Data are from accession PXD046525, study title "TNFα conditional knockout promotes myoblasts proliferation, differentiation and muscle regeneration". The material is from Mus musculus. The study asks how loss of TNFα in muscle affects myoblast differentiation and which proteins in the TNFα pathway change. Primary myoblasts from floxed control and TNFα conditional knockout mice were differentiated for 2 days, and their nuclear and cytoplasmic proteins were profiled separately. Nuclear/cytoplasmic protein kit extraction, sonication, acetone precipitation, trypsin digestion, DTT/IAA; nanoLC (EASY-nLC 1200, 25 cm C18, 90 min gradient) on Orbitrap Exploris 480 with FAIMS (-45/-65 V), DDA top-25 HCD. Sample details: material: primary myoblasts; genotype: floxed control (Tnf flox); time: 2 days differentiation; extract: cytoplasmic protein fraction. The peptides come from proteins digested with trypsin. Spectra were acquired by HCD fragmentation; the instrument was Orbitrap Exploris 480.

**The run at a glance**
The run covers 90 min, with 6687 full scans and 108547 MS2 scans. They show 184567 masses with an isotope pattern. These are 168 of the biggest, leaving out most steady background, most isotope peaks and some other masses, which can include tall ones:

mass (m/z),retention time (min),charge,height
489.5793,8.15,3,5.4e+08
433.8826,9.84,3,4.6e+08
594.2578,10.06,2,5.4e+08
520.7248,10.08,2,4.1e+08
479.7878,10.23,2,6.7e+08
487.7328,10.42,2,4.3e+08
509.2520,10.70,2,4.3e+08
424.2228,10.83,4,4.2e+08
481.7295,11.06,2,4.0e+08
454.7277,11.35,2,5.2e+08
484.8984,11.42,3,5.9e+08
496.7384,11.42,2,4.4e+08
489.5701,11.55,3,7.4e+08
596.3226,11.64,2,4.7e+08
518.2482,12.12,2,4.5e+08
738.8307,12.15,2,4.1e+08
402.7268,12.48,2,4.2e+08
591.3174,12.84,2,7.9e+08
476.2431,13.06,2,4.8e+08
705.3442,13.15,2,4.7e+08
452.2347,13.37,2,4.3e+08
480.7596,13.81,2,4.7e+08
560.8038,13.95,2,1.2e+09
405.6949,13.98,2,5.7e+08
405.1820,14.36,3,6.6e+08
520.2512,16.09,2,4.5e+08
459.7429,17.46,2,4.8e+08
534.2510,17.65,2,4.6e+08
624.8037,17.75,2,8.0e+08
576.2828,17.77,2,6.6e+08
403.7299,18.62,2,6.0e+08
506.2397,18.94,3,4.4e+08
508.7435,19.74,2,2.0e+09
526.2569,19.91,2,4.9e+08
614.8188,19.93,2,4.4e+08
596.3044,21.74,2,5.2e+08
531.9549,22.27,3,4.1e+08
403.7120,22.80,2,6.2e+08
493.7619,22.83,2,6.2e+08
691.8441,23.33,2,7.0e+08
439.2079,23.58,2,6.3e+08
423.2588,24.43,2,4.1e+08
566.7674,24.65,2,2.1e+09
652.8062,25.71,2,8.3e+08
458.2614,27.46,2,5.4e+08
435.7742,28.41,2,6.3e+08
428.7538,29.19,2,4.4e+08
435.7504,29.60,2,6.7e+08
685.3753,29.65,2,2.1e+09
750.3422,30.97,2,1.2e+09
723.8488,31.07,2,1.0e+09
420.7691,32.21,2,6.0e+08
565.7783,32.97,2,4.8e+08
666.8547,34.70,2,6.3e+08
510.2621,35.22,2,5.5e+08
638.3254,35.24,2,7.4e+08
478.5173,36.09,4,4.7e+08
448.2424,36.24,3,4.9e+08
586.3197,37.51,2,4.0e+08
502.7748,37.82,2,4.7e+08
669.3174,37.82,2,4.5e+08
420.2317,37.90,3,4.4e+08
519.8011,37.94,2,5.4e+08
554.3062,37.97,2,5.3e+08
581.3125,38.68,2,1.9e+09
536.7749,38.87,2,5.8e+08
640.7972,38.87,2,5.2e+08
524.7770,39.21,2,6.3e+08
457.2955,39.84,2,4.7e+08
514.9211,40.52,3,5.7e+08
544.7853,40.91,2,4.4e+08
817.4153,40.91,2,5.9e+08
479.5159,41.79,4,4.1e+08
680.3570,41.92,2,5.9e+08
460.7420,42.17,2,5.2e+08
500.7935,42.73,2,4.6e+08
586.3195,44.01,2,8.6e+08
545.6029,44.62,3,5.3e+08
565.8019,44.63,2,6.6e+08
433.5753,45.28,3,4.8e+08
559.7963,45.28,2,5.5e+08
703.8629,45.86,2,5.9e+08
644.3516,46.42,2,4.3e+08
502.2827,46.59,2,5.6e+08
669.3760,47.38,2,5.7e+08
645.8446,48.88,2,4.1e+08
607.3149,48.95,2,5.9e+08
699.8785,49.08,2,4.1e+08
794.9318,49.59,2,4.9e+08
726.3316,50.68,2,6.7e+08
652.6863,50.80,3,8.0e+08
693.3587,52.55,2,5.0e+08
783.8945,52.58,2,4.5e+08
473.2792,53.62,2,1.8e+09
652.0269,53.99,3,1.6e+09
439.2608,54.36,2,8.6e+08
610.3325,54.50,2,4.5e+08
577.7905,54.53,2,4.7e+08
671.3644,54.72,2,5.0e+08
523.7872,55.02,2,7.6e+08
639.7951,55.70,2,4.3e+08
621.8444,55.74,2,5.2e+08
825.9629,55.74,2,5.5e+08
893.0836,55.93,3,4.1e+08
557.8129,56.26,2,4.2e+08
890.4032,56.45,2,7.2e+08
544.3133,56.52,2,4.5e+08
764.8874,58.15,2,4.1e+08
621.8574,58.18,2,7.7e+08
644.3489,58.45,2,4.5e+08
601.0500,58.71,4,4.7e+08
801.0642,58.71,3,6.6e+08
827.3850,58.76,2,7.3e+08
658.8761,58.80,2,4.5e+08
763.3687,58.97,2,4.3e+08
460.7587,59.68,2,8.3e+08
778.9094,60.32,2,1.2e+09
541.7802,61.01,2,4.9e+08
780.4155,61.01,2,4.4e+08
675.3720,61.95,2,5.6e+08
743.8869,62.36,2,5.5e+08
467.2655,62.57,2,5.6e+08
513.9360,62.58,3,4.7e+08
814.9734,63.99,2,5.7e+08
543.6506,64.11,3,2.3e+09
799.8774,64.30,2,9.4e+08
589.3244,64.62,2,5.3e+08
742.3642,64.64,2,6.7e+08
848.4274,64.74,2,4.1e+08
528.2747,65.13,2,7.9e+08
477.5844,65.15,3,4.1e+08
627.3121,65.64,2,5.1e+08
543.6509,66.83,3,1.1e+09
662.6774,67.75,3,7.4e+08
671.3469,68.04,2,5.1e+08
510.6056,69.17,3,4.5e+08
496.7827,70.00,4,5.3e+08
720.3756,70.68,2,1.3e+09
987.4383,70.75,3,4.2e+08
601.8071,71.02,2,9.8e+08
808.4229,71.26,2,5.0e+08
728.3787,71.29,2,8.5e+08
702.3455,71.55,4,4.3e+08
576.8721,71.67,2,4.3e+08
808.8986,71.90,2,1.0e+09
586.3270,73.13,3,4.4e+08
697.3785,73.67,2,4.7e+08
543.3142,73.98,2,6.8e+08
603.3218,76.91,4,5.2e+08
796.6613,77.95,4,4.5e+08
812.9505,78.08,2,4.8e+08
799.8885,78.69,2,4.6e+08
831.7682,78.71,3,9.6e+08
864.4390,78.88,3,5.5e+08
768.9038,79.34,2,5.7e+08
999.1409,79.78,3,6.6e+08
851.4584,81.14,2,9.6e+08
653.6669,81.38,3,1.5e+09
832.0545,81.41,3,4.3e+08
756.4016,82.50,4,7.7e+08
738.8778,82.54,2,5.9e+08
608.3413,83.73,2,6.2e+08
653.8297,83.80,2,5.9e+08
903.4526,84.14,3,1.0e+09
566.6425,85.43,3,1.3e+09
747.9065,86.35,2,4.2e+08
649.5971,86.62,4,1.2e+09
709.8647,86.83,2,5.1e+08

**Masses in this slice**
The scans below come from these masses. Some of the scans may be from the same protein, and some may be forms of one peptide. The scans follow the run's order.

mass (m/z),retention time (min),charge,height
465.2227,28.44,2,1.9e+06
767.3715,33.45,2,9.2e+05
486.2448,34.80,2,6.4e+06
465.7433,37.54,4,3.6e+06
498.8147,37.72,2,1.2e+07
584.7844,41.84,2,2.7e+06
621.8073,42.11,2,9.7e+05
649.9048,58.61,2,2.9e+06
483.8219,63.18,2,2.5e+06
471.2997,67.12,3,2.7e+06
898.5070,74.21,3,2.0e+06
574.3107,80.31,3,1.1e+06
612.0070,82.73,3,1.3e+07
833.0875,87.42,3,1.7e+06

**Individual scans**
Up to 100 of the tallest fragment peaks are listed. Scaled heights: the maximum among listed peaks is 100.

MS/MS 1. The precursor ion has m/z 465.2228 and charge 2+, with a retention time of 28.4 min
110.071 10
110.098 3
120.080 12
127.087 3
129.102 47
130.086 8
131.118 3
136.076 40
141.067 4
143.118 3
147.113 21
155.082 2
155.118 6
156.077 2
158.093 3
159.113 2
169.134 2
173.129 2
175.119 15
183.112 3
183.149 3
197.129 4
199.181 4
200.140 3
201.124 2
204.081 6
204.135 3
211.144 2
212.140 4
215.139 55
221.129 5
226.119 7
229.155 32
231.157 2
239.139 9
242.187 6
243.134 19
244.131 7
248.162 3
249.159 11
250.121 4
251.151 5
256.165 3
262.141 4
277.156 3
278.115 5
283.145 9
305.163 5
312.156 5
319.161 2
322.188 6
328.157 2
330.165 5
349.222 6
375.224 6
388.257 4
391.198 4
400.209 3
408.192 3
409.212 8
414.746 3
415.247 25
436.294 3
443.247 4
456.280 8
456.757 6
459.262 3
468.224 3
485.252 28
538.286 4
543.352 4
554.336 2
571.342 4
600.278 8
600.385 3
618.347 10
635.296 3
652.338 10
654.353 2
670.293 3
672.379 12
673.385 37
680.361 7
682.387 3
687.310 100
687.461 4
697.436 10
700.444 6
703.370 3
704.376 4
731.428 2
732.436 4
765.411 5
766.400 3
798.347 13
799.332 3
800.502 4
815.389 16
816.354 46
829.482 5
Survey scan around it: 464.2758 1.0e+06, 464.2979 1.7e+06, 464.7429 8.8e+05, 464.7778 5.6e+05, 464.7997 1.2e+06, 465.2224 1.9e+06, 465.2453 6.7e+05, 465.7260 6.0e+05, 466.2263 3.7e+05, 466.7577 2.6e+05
Matches:
* LEYDAYR - possible
Peak annotations:
136.08  Y immonium
158.09  y1-NH3
175.12  y1
215.14  a2
243.13  b2
687.31  y5
798.35  y6-H2O
799.33  y6-NH3
816.35  y6

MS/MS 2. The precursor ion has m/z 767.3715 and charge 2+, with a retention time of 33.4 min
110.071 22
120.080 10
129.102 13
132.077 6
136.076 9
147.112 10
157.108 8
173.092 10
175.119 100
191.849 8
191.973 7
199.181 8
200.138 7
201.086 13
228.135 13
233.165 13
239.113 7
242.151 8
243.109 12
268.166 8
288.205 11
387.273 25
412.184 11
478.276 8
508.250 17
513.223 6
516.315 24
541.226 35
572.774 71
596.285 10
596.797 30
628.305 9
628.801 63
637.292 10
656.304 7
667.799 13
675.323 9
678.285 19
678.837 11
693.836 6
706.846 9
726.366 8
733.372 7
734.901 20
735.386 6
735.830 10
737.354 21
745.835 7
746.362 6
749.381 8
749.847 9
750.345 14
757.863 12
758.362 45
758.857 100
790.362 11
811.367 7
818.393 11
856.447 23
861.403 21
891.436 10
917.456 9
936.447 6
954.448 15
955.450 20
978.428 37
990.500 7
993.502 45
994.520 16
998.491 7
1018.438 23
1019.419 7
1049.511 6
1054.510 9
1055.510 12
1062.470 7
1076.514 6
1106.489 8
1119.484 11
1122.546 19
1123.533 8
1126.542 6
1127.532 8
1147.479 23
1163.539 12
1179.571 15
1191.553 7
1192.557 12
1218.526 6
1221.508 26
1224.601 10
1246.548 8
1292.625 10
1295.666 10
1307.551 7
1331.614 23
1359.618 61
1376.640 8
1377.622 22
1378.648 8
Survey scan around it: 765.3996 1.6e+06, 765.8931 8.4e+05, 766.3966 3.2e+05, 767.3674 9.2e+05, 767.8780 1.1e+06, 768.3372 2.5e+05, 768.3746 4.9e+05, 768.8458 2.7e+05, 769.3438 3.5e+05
Matches:
* FLEEHPGGEEVLR with a sodium ion in place of a proton (+21.982 Da) (unlocalised) - probable
Peak annotations:
110.07  H immonium
120.08  F immonium
157.11  y1-H2O
175.12  y1
233.17  a2
288.21  y2
387.27  y3
412.18  b3
516.32  y4
541.23  b4
637.29  y11++
678.29  b5
693.84  y12++
758.36  precursor-H2O++
758.86  precursor-NH3++
856.45  y8
993.50  y9
1018.44  b9
1122.55  y10
1147.48  b10
1246.55  b11
1359.62  b12

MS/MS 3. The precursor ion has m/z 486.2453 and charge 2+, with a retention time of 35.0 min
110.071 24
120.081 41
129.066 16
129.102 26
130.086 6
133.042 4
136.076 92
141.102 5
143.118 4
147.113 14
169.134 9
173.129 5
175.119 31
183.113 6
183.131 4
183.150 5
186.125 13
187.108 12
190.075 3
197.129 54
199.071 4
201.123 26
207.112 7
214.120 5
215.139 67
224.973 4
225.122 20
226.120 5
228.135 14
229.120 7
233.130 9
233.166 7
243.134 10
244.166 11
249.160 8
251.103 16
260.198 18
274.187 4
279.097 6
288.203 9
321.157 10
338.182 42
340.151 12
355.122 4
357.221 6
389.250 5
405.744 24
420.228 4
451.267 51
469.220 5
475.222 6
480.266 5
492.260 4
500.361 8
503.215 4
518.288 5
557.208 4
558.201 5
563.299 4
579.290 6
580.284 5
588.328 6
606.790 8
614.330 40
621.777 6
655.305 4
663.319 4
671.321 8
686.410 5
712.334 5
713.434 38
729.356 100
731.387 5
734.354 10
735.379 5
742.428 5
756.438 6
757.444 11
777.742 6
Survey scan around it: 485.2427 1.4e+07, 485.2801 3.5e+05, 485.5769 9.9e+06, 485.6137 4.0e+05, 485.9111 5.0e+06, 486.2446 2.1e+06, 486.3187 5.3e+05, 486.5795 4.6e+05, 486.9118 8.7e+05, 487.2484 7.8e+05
Matches:
* EIDYIYR - confident
Peak annotations:
136.08  Y immonium
175.12  y1
201.12  internal ID-CO
215.14  a2
225.12  b2-H2O
229.12  internal ID
243.13  b2
251.10  internal DY-CO
279.10  internal DY
321.16  y2-NH3
338.18  y2
340.15  b3-H2O
451.27  y3
503.22  b4-H2O
614.33  y4
712.33  y5-NH3
729.36  y5

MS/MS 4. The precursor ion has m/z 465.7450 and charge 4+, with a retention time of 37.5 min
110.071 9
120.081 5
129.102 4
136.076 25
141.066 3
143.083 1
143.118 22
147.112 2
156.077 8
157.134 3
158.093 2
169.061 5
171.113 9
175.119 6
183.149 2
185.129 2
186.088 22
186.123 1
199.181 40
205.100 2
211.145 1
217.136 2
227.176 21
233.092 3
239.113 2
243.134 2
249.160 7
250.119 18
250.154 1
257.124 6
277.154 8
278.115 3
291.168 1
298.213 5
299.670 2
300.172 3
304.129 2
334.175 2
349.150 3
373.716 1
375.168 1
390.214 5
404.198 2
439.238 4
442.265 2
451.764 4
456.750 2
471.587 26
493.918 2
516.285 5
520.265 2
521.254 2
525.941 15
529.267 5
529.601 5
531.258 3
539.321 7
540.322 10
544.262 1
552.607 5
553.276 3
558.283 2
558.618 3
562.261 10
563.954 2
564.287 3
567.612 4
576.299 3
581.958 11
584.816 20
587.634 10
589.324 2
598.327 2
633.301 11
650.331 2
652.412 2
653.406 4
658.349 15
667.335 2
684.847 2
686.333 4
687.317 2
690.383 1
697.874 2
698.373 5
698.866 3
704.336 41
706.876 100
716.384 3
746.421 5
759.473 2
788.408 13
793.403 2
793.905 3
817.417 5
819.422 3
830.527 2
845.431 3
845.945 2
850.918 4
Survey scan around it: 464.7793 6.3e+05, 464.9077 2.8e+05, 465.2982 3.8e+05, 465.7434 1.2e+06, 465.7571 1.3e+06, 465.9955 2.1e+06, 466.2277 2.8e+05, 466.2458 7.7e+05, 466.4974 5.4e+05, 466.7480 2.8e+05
Matches:
* VANYPFHERPPTYLR - confident
Peak annotations:
110.07  H immonium
120.08  F immonium
136.08  Y immonium
143.12  a2
158.09  y1-NH3
171.11  b2
175.12  y1
186.09  internal AN
249.16  internal YL-CO
250.12  internal NY-CO
277.15  internal YL
278.12  internal NY
349.15  internal ANY
373.72  y6++
375.17  internal NYP
390.21  y9+++
439.24  y10+++
451.76  y7++
471.59  y11+++
516.29  y8++
520.27  internal HERP
525.94  y12+++
563.95  y13+++
564.29  y13+++ M+1
576.30  y9-NH3++
584.82  y9++
587.63  y14+++
658.35  y10++
667.34  internal PFHER
697.87  y11-H2O++
706.88  y11++
746.42  y6
788.41  y12++
845.43  y13++

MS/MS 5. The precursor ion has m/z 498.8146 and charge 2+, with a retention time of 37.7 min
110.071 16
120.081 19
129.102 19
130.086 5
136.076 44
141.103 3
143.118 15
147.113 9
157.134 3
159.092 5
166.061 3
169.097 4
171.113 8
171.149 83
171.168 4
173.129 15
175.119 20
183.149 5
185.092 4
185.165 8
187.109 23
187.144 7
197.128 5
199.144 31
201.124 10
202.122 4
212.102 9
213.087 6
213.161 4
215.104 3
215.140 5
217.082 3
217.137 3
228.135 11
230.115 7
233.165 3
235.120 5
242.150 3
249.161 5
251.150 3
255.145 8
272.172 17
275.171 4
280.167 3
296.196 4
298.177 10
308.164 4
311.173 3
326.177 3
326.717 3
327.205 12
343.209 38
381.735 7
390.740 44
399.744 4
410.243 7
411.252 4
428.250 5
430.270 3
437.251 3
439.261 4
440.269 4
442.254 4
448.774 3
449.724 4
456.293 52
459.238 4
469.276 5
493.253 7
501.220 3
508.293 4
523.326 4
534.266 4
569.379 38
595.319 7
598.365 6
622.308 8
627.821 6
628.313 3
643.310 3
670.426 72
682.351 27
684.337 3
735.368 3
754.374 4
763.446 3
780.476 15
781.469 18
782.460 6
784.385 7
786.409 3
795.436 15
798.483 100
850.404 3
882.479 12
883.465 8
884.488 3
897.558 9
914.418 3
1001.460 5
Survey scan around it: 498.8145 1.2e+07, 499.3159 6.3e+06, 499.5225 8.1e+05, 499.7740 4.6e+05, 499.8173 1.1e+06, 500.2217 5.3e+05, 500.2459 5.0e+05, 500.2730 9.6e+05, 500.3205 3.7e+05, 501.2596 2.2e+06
Matches:
* VVQTLLAPR - confident
Peak annotations:
141.10  internal AP-CO
169.10  internal AP
171.15  a2
175.12  y1
187.14  internal TL-CO
197.13  internal TL-H2O
199.14  b2
212.10  internal QT-H2O
215.14  internal TL
228.14  internal VQ
230.12  internal QT
255.15  y2-NH3
272.17  y2
327.21  b3
343.21  y3
390.74  y7-H2O++
399.74  y7++
410.24  b4-H2O
428.25  b4
456.29  y4
523.33  b5-H2O
569.38  y5
670.43  y6
780.48  y7-H2O
798.48  y7
897.56  y8

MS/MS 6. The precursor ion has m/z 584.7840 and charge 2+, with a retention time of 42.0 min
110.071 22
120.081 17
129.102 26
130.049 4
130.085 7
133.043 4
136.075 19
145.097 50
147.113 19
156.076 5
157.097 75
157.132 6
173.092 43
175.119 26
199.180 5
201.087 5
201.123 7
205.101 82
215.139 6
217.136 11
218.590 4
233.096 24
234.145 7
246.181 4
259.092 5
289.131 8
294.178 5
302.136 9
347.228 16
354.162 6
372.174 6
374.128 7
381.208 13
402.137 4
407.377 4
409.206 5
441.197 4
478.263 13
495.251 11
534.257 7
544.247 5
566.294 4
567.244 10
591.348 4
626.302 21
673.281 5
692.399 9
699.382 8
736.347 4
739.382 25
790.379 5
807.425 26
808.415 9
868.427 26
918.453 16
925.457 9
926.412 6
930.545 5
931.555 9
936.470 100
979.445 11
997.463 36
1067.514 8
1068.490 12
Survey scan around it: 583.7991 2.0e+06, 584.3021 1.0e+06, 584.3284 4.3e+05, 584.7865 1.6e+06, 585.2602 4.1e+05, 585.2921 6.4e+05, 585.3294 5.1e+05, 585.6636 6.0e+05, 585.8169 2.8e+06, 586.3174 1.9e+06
Matches:
* TMEDTLMTVK - confident
Peak annotations:
129.10  y1-H2O
130.09  y1-NH3
147.11  y1
205.10  a2
233.10  b2
246.18  y2
347.23  y3
478.26  y4
534.26  y9++
591.35  y5
673.28  b6-H2O
692.40  y6
807.43  y7
918.45  y8-H2O
936.47  y8
1067.51  y9

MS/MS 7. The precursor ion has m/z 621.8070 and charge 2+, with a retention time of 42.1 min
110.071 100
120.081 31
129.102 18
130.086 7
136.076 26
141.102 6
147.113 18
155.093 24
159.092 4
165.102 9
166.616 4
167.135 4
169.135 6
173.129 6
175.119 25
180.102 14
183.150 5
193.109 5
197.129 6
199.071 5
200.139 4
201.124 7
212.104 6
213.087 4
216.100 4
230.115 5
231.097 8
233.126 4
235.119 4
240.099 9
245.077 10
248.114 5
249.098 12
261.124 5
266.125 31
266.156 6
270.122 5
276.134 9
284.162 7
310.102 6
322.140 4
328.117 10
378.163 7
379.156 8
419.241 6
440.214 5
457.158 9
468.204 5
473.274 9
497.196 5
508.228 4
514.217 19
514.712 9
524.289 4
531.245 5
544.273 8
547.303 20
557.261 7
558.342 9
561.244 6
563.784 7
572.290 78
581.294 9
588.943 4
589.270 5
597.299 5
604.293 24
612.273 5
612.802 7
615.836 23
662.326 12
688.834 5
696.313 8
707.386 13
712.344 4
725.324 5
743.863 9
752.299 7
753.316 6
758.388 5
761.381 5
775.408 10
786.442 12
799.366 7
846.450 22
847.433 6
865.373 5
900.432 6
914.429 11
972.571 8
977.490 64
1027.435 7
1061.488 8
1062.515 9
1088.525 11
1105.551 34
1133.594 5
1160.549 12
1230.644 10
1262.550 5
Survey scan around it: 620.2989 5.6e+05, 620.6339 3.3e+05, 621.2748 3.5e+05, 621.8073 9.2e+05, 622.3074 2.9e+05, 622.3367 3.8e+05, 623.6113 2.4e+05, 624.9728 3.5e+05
Matches:
* HQMALDWVSR - confident
Peak annotations:
110.07  H immonium
159.09  W immonium
175.12  y1
248.11  b2-H2O
249.10  b2-NH3
266.13  b2
379.16  b3-H2O
468.20  b4
544.27  y9-H2O++
547.30  y4
581.29  b5
612.80  precursor-H2O++
662.33  y5
696.31  b6
758.39  y6-NH3
775.41  y6
846.45  y7
865.37  b7-NH3
977.49  y8
1088.53  y9-NH3
1105.55  y9

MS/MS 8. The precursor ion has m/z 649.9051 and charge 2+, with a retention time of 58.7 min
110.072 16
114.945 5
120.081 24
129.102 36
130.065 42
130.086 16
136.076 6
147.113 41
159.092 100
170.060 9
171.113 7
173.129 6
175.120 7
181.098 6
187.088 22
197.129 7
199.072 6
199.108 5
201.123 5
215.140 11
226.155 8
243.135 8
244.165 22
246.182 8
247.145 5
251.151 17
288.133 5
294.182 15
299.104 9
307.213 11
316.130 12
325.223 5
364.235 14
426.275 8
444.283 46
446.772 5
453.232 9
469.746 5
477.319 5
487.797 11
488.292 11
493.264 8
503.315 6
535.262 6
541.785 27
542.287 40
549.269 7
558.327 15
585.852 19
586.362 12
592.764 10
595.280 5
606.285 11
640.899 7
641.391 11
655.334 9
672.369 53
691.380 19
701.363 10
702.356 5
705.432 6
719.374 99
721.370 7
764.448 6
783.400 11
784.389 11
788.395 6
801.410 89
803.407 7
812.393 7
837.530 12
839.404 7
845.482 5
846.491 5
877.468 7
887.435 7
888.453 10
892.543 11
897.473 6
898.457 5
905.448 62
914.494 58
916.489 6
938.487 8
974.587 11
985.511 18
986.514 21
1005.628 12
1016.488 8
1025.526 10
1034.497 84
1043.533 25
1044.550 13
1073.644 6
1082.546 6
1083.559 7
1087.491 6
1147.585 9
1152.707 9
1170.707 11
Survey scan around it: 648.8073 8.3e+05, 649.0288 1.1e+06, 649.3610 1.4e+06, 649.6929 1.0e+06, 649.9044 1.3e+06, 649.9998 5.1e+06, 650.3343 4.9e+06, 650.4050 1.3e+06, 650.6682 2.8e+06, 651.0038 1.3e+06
Matches:
* KPVHGLIFLFK - confident
Peak annotations:
110.07  H immonium
120.08  F immonium
129.10  y1-H2O
130.09  y1-NH3
147.11  y1
226.16  b2
251.15  b5-H2O++
294.18  y2
307.21  b3-H2O
325.22  b3
364.24  b7-H2O++
446.77  b8++
487.80  y8++
503.32  b9++
585.85  y10++
640.90  precursor-H2O++
641.39  precursor-NH3++
837.53  y7
892.54  b8
974.59  y8
1005.63  b9
1073.64  y9
1152.71  b10
1170.71  y10

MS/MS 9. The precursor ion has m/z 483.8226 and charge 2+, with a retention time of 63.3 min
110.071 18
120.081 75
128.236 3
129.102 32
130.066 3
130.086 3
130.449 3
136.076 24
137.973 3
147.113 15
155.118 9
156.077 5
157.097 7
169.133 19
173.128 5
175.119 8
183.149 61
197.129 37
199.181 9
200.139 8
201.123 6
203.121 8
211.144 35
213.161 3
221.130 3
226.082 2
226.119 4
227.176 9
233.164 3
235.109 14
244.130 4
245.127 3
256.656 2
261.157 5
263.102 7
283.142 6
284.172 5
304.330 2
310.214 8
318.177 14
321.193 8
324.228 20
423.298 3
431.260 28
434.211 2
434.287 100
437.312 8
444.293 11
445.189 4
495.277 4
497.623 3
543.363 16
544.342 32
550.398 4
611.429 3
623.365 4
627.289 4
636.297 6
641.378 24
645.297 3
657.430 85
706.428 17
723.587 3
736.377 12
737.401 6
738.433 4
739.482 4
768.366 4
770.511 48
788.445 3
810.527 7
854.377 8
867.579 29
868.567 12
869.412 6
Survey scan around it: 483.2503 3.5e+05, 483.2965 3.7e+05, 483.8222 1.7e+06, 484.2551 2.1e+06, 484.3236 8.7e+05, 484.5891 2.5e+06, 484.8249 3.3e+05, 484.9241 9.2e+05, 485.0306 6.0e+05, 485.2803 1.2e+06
Matches:
* IPVLLLGNK - confident
Peak annotations:
129.10  y1-H2O
130.09  y1-NH3
147.11  y1
183.15  a2
211.14  b2
244.13  y2-NH3
261.16  y2
310.21  b3
318.18  y3
423.30  b4
431.26  y4
544.34  y5
657.43  y6
739.48  y7-NH3

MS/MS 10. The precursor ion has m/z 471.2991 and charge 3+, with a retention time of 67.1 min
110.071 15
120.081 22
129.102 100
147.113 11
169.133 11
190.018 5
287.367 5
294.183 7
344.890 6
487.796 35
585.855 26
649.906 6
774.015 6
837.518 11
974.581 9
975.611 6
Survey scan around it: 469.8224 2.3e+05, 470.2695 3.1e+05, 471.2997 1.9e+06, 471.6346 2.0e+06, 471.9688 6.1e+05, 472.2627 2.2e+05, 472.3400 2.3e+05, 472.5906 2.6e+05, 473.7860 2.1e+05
Against scan 8, this peptide measures about 113.08 Da heavier. Shared peaks include scan 8's y1, y2, y7, y8, y8++ and y10++.
Matches:
* LKPVHGLIFLFK - confident
Peak annotations:
110.07  H immonium
120.08  F immonium
129.10  y1-H2O
147.11  y1
294.18  y2
487.80  y8++
585.86  y10++
649.91  y11++
837.52  y7
974.58  y8

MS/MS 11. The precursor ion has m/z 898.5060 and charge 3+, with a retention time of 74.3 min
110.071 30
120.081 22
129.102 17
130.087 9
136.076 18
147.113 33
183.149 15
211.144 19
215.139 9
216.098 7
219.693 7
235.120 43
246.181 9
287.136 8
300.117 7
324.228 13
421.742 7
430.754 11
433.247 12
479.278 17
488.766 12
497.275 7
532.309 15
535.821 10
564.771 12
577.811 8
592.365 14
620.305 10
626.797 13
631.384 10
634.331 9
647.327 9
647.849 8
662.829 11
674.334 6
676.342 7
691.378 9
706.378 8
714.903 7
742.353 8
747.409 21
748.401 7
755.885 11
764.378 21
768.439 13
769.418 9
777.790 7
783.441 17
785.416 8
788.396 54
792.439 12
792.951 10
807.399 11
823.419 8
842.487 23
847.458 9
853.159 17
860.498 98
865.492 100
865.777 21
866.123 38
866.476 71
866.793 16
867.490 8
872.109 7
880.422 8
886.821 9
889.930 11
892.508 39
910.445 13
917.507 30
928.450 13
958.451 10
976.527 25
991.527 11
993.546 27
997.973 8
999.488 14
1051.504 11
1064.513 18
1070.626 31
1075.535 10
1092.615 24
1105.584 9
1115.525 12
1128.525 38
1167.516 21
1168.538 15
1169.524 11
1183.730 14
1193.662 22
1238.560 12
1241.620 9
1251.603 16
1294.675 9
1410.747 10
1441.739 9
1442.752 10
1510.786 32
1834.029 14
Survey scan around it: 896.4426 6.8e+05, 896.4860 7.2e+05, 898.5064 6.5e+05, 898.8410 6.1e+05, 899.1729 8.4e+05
Matches:
* HPLTGQLLPLITDTTVQPHVGTGAVK - confident
Peak annotations:
110.07  H immonium
129.10  y1-H2O
130.09  y1-NH3
147.11  y1
183.15  internal PL-CO
211.14  internal PL
215.14  internal LT
216.10  internal GTG
235.12  b2
246.18  y2
287.14  internal TGQ
324.23  internal LLP
421.74  b8-H2O++
430.75  b8++
433.25  y9++
479.28  b9++
488.77  y10-NH3++
497.28  y10++
532.31  y6
535.82  b10++
592.37  b11++
631.38  y7
634.33  b6
647.85  y13++
747.41  b7
755.89  y15++
768.44  y8
792.44  b15-H2O++
842.49  b8-H2O
860.50  b8
865.49  y9
892.51  precursor-H2O+++
917.51  y18++
976.53  y10-NH3
993.55  y10
1070.63  b10
1092.62  y11
1183.73  b11
1193.66  y12
1510.79  y15
1834.03  y18

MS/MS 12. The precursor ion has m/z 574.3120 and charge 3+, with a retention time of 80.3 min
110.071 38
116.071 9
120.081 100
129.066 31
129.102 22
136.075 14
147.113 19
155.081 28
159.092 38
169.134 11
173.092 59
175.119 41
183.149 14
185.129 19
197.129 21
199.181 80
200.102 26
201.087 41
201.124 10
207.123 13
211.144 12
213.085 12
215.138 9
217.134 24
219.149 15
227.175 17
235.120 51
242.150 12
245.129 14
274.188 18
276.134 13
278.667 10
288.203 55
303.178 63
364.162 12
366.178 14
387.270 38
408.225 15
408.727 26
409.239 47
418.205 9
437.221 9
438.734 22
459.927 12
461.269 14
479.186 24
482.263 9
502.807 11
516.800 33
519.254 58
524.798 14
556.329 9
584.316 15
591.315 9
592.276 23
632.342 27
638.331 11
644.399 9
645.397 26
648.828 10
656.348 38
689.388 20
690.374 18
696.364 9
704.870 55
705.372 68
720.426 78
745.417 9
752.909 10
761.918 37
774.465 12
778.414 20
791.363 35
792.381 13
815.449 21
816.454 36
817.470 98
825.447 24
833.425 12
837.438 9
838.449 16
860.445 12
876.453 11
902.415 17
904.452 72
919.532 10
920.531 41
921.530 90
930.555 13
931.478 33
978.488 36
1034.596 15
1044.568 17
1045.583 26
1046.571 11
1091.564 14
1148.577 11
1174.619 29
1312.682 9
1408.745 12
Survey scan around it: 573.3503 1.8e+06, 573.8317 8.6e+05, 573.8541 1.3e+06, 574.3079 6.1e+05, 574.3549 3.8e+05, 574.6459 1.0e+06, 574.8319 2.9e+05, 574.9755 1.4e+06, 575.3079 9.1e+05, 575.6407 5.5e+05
Matches:
* AGALPHEDLPFWLVR - confident
Peak annotations:
110.07  H immonium
120.08  F immonium
129.07  b2
159.09  W immonium
175.12  y1
200.10  b3
242.15  internal GAL
274.19  y2
278.67  y4-NH3++
364.16  internal PHE
387.27  y3
409.24  y6++
479.19  internal PHED
556.33  y4-NH3
592.28  internal PHEDL
656.35  y10++
696.36  y11-NH3++
704.87  y11++
705.37  y11++ M+1
720.43  y5
752.91  y12-NH3++
791.36  b8
817.47  y6
825.45  y14++
876.45  a9
904.45  b9
930.56  y7
1045.58  y8
1148.58  b11
1174.62  y9
1408.75  y11

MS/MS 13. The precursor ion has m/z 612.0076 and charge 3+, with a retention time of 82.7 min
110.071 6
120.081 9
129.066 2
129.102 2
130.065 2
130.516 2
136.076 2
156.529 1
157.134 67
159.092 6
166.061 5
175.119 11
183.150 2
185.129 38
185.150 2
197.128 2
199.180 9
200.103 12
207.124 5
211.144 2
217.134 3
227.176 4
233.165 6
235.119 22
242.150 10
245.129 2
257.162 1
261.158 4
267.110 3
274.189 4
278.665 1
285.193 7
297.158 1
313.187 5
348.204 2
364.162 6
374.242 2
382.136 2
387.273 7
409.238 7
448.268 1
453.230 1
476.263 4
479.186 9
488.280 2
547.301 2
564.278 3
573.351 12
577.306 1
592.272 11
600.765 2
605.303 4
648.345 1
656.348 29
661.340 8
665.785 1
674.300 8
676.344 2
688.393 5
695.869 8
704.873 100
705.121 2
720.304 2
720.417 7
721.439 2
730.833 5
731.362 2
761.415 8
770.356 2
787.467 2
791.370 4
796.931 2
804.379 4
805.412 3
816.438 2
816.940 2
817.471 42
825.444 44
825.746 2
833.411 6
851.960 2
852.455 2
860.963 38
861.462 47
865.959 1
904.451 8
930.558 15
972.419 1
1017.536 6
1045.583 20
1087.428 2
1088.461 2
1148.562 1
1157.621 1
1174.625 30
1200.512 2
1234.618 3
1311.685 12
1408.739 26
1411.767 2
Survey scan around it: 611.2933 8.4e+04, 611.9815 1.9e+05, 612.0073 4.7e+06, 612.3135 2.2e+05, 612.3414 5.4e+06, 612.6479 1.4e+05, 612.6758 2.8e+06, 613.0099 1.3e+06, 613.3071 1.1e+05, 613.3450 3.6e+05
Against scan 12, the neutral mass is about 113.09 Da heavier. The peaks in common include scan 12's y6++, y7, y8, y9, y10++, y11, y11++ and y14++. Shifted by that mass: scan 12's b2 to 242.15 (b3 here), b3 to 313.19 (b4 here), b8 to 904.45 (b9 here), b9 to 1017.54 (b10 here).
Matches:
* LAGALPHEDLPFWLVR - confident
Peak annotations:
110.07  H immonium
120.08  F immonium
129.07  internal AG
157.13  a2
159.09  W immonium
175.12  y1
183.15  internal LP-CO
185.13  b2
200.10  internal AGA
207.12  internal PH-CO
211.14  internal LP
217.13  internal PF-CO
235.12  internal PH
242.15  b3
245.13  internal PF
257.16  y2-NH3
267.11  internal HE
274.19  y2
278.67  y4-NH3++
285.19  a4
313.19  b4
348.20  internal LPH
364.16  internal PHE
382.14  internal HED
387.27  y3
409.24  y6++
479.19  internal PHED
573.35  y4
592.27  internal PHEDL
656.35  y10++
695.87  y11-H2O++
704.87  y11++
720.42  y5
761.42  y12++
796.93  y13++
816.44  y14-H2O++
816.94  y14-H2O++ M+1
817.47  y6
825.44  y14++
851.96  y15-H2O++
852.46  y15-NH3++
860.96  y15++
861.46  y15++ M+1
904.45  b9
930.56  y7
1017.54  b10
1045.58  y8
1174.63  y9
1311.69  y10
1408.74  y11

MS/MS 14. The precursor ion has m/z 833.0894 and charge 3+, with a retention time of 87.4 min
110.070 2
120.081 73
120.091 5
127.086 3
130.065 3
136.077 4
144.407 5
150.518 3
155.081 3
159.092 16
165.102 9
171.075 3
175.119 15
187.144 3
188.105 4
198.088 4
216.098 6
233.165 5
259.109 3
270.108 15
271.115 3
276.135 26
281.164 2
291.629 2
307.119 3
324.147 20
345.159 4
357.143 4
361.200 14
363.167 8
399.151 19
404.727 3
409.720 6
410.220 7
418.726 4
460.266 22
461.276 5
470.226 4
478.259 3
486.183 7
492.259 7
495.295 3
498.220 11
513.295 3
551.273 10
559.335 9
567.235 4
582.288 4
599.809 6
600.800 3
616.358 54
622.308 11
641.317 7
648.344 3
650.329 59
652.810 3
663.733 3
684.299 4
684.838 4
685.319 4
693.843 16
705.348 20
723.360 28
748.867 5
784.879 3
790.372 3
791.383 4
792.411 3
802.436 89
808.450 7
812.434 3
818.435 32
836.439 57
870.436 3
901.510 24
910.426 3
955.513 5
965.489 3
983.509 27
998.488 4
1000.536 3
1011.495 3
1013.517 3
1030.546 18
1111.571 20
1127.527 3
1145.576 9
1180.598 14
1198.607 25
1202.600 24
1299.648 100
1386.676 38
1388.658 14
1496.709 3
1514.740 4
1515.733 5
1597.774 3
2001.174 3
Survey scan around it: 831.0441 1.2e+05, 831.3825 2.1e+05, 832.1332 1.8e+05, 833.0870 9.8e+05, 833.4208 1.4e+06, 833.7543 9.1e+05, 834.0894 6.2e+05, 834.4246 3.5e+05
Matches:
* WHGGIATIFQSPGDEVWGVVWR - confident
Peak annotations:
110.07  H immonium
120.08  F immonium
127.09  internal PG-CO
155.08  internal PG
159.09  W immonium
175.12  y1
188.11  internal QS-CO
198.09  internal QS-H2O
216.10  internal QS
270.11  internal PGD
276.14  internal FQ
324.15  b2
345.16  internal FQS-H2O
357.14  internal SPGD
361.20  y2
363.17  internal FQS
399.15  internal PGDE
409.72  b8-H2O++
418.73  b8++
460.27  y3
492.26  b9++
498.22  internal PGDEV
551.27  b5
559.34  y4
599.81  b11++
616.36  y5
622.31  b6
641.32  y11-H2O++
650.33  y11++
684.30  internal PGDEVW
684.84  y12-H2O++
693.84  y12++
705.35  b7-H2O
723.36  b7
748.87  y13-H2O++
790.37  b15-NH3++
802.44  y6
808.45  a8
818.44  b8-H2O
836.44  b8
901.51  y7
955.51  a9
965.49  b9-H2O
983.51  b9
1013.52  y8-NH3
1030.55  y8
1111.57  b10
1145.58  y9
1180.60  b11-H2O
1198.61  b11
1202.60  y10
1299.65  y11
1386.68  y12
1496.71  y13-H2O
1514.74  y13
1515.73  y13 M+1

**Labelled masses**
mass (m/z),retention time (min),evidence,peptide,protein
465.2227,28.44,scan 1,LEYDAYR (only a guess),"Arfip2, if the peptide is right"
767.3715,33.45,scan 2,"FLEEHPGGEEVLR plus a sodium ion in place of a proton (+21.982 Da), site not determined",Cyb5a
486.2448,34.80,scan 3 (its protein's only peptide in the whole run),EIDYIYR,Timmdc1 (rests on one peptide)
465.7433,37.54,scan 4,VANYPFHERPPTYLR,Lmf2
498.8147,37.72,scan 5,VVQTLLAPR,Lmf2
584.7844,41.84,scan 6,TMEDTLMTVK,Arfip2
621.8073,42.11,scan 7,HQMALDWVSR,Lix1l
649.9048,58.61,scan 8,KPVHGLIFLFK,Uchl5
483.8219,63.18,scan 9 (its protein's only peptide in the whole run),IPVLLLGNK,Cracr2a (rests on one peptide)
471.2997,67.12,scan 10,LKPVHGLIFLFK,Uchl5
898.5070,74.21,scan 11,HPLTGQLLPLITDTTVQPHVGTGAVK,Vars2
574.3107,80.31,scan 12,AGALPHEDLPFWLVR,Lmf2
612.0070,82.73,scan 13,LAGALPHEDLPFWLVR,Lmf2
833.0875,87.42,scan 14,WHGGIATIFQSPGDEVWGVVWR,Ggct

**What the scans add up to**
- Scans 4, 5, 12 and 13: 4 peptides of Lipase maturation factor 2 (Lmf2, Q8C3X8). These scans cover residues 156-171, 543-557 and 650-658 of its 702 residues.
- Scans 8 and 10: 2 peptides of Ubiquitin carboxyl-terminal hydrolase isozyme L5 (Uchl5, Q9WUP7). These scans cover residues 46-57 of its 329 residues.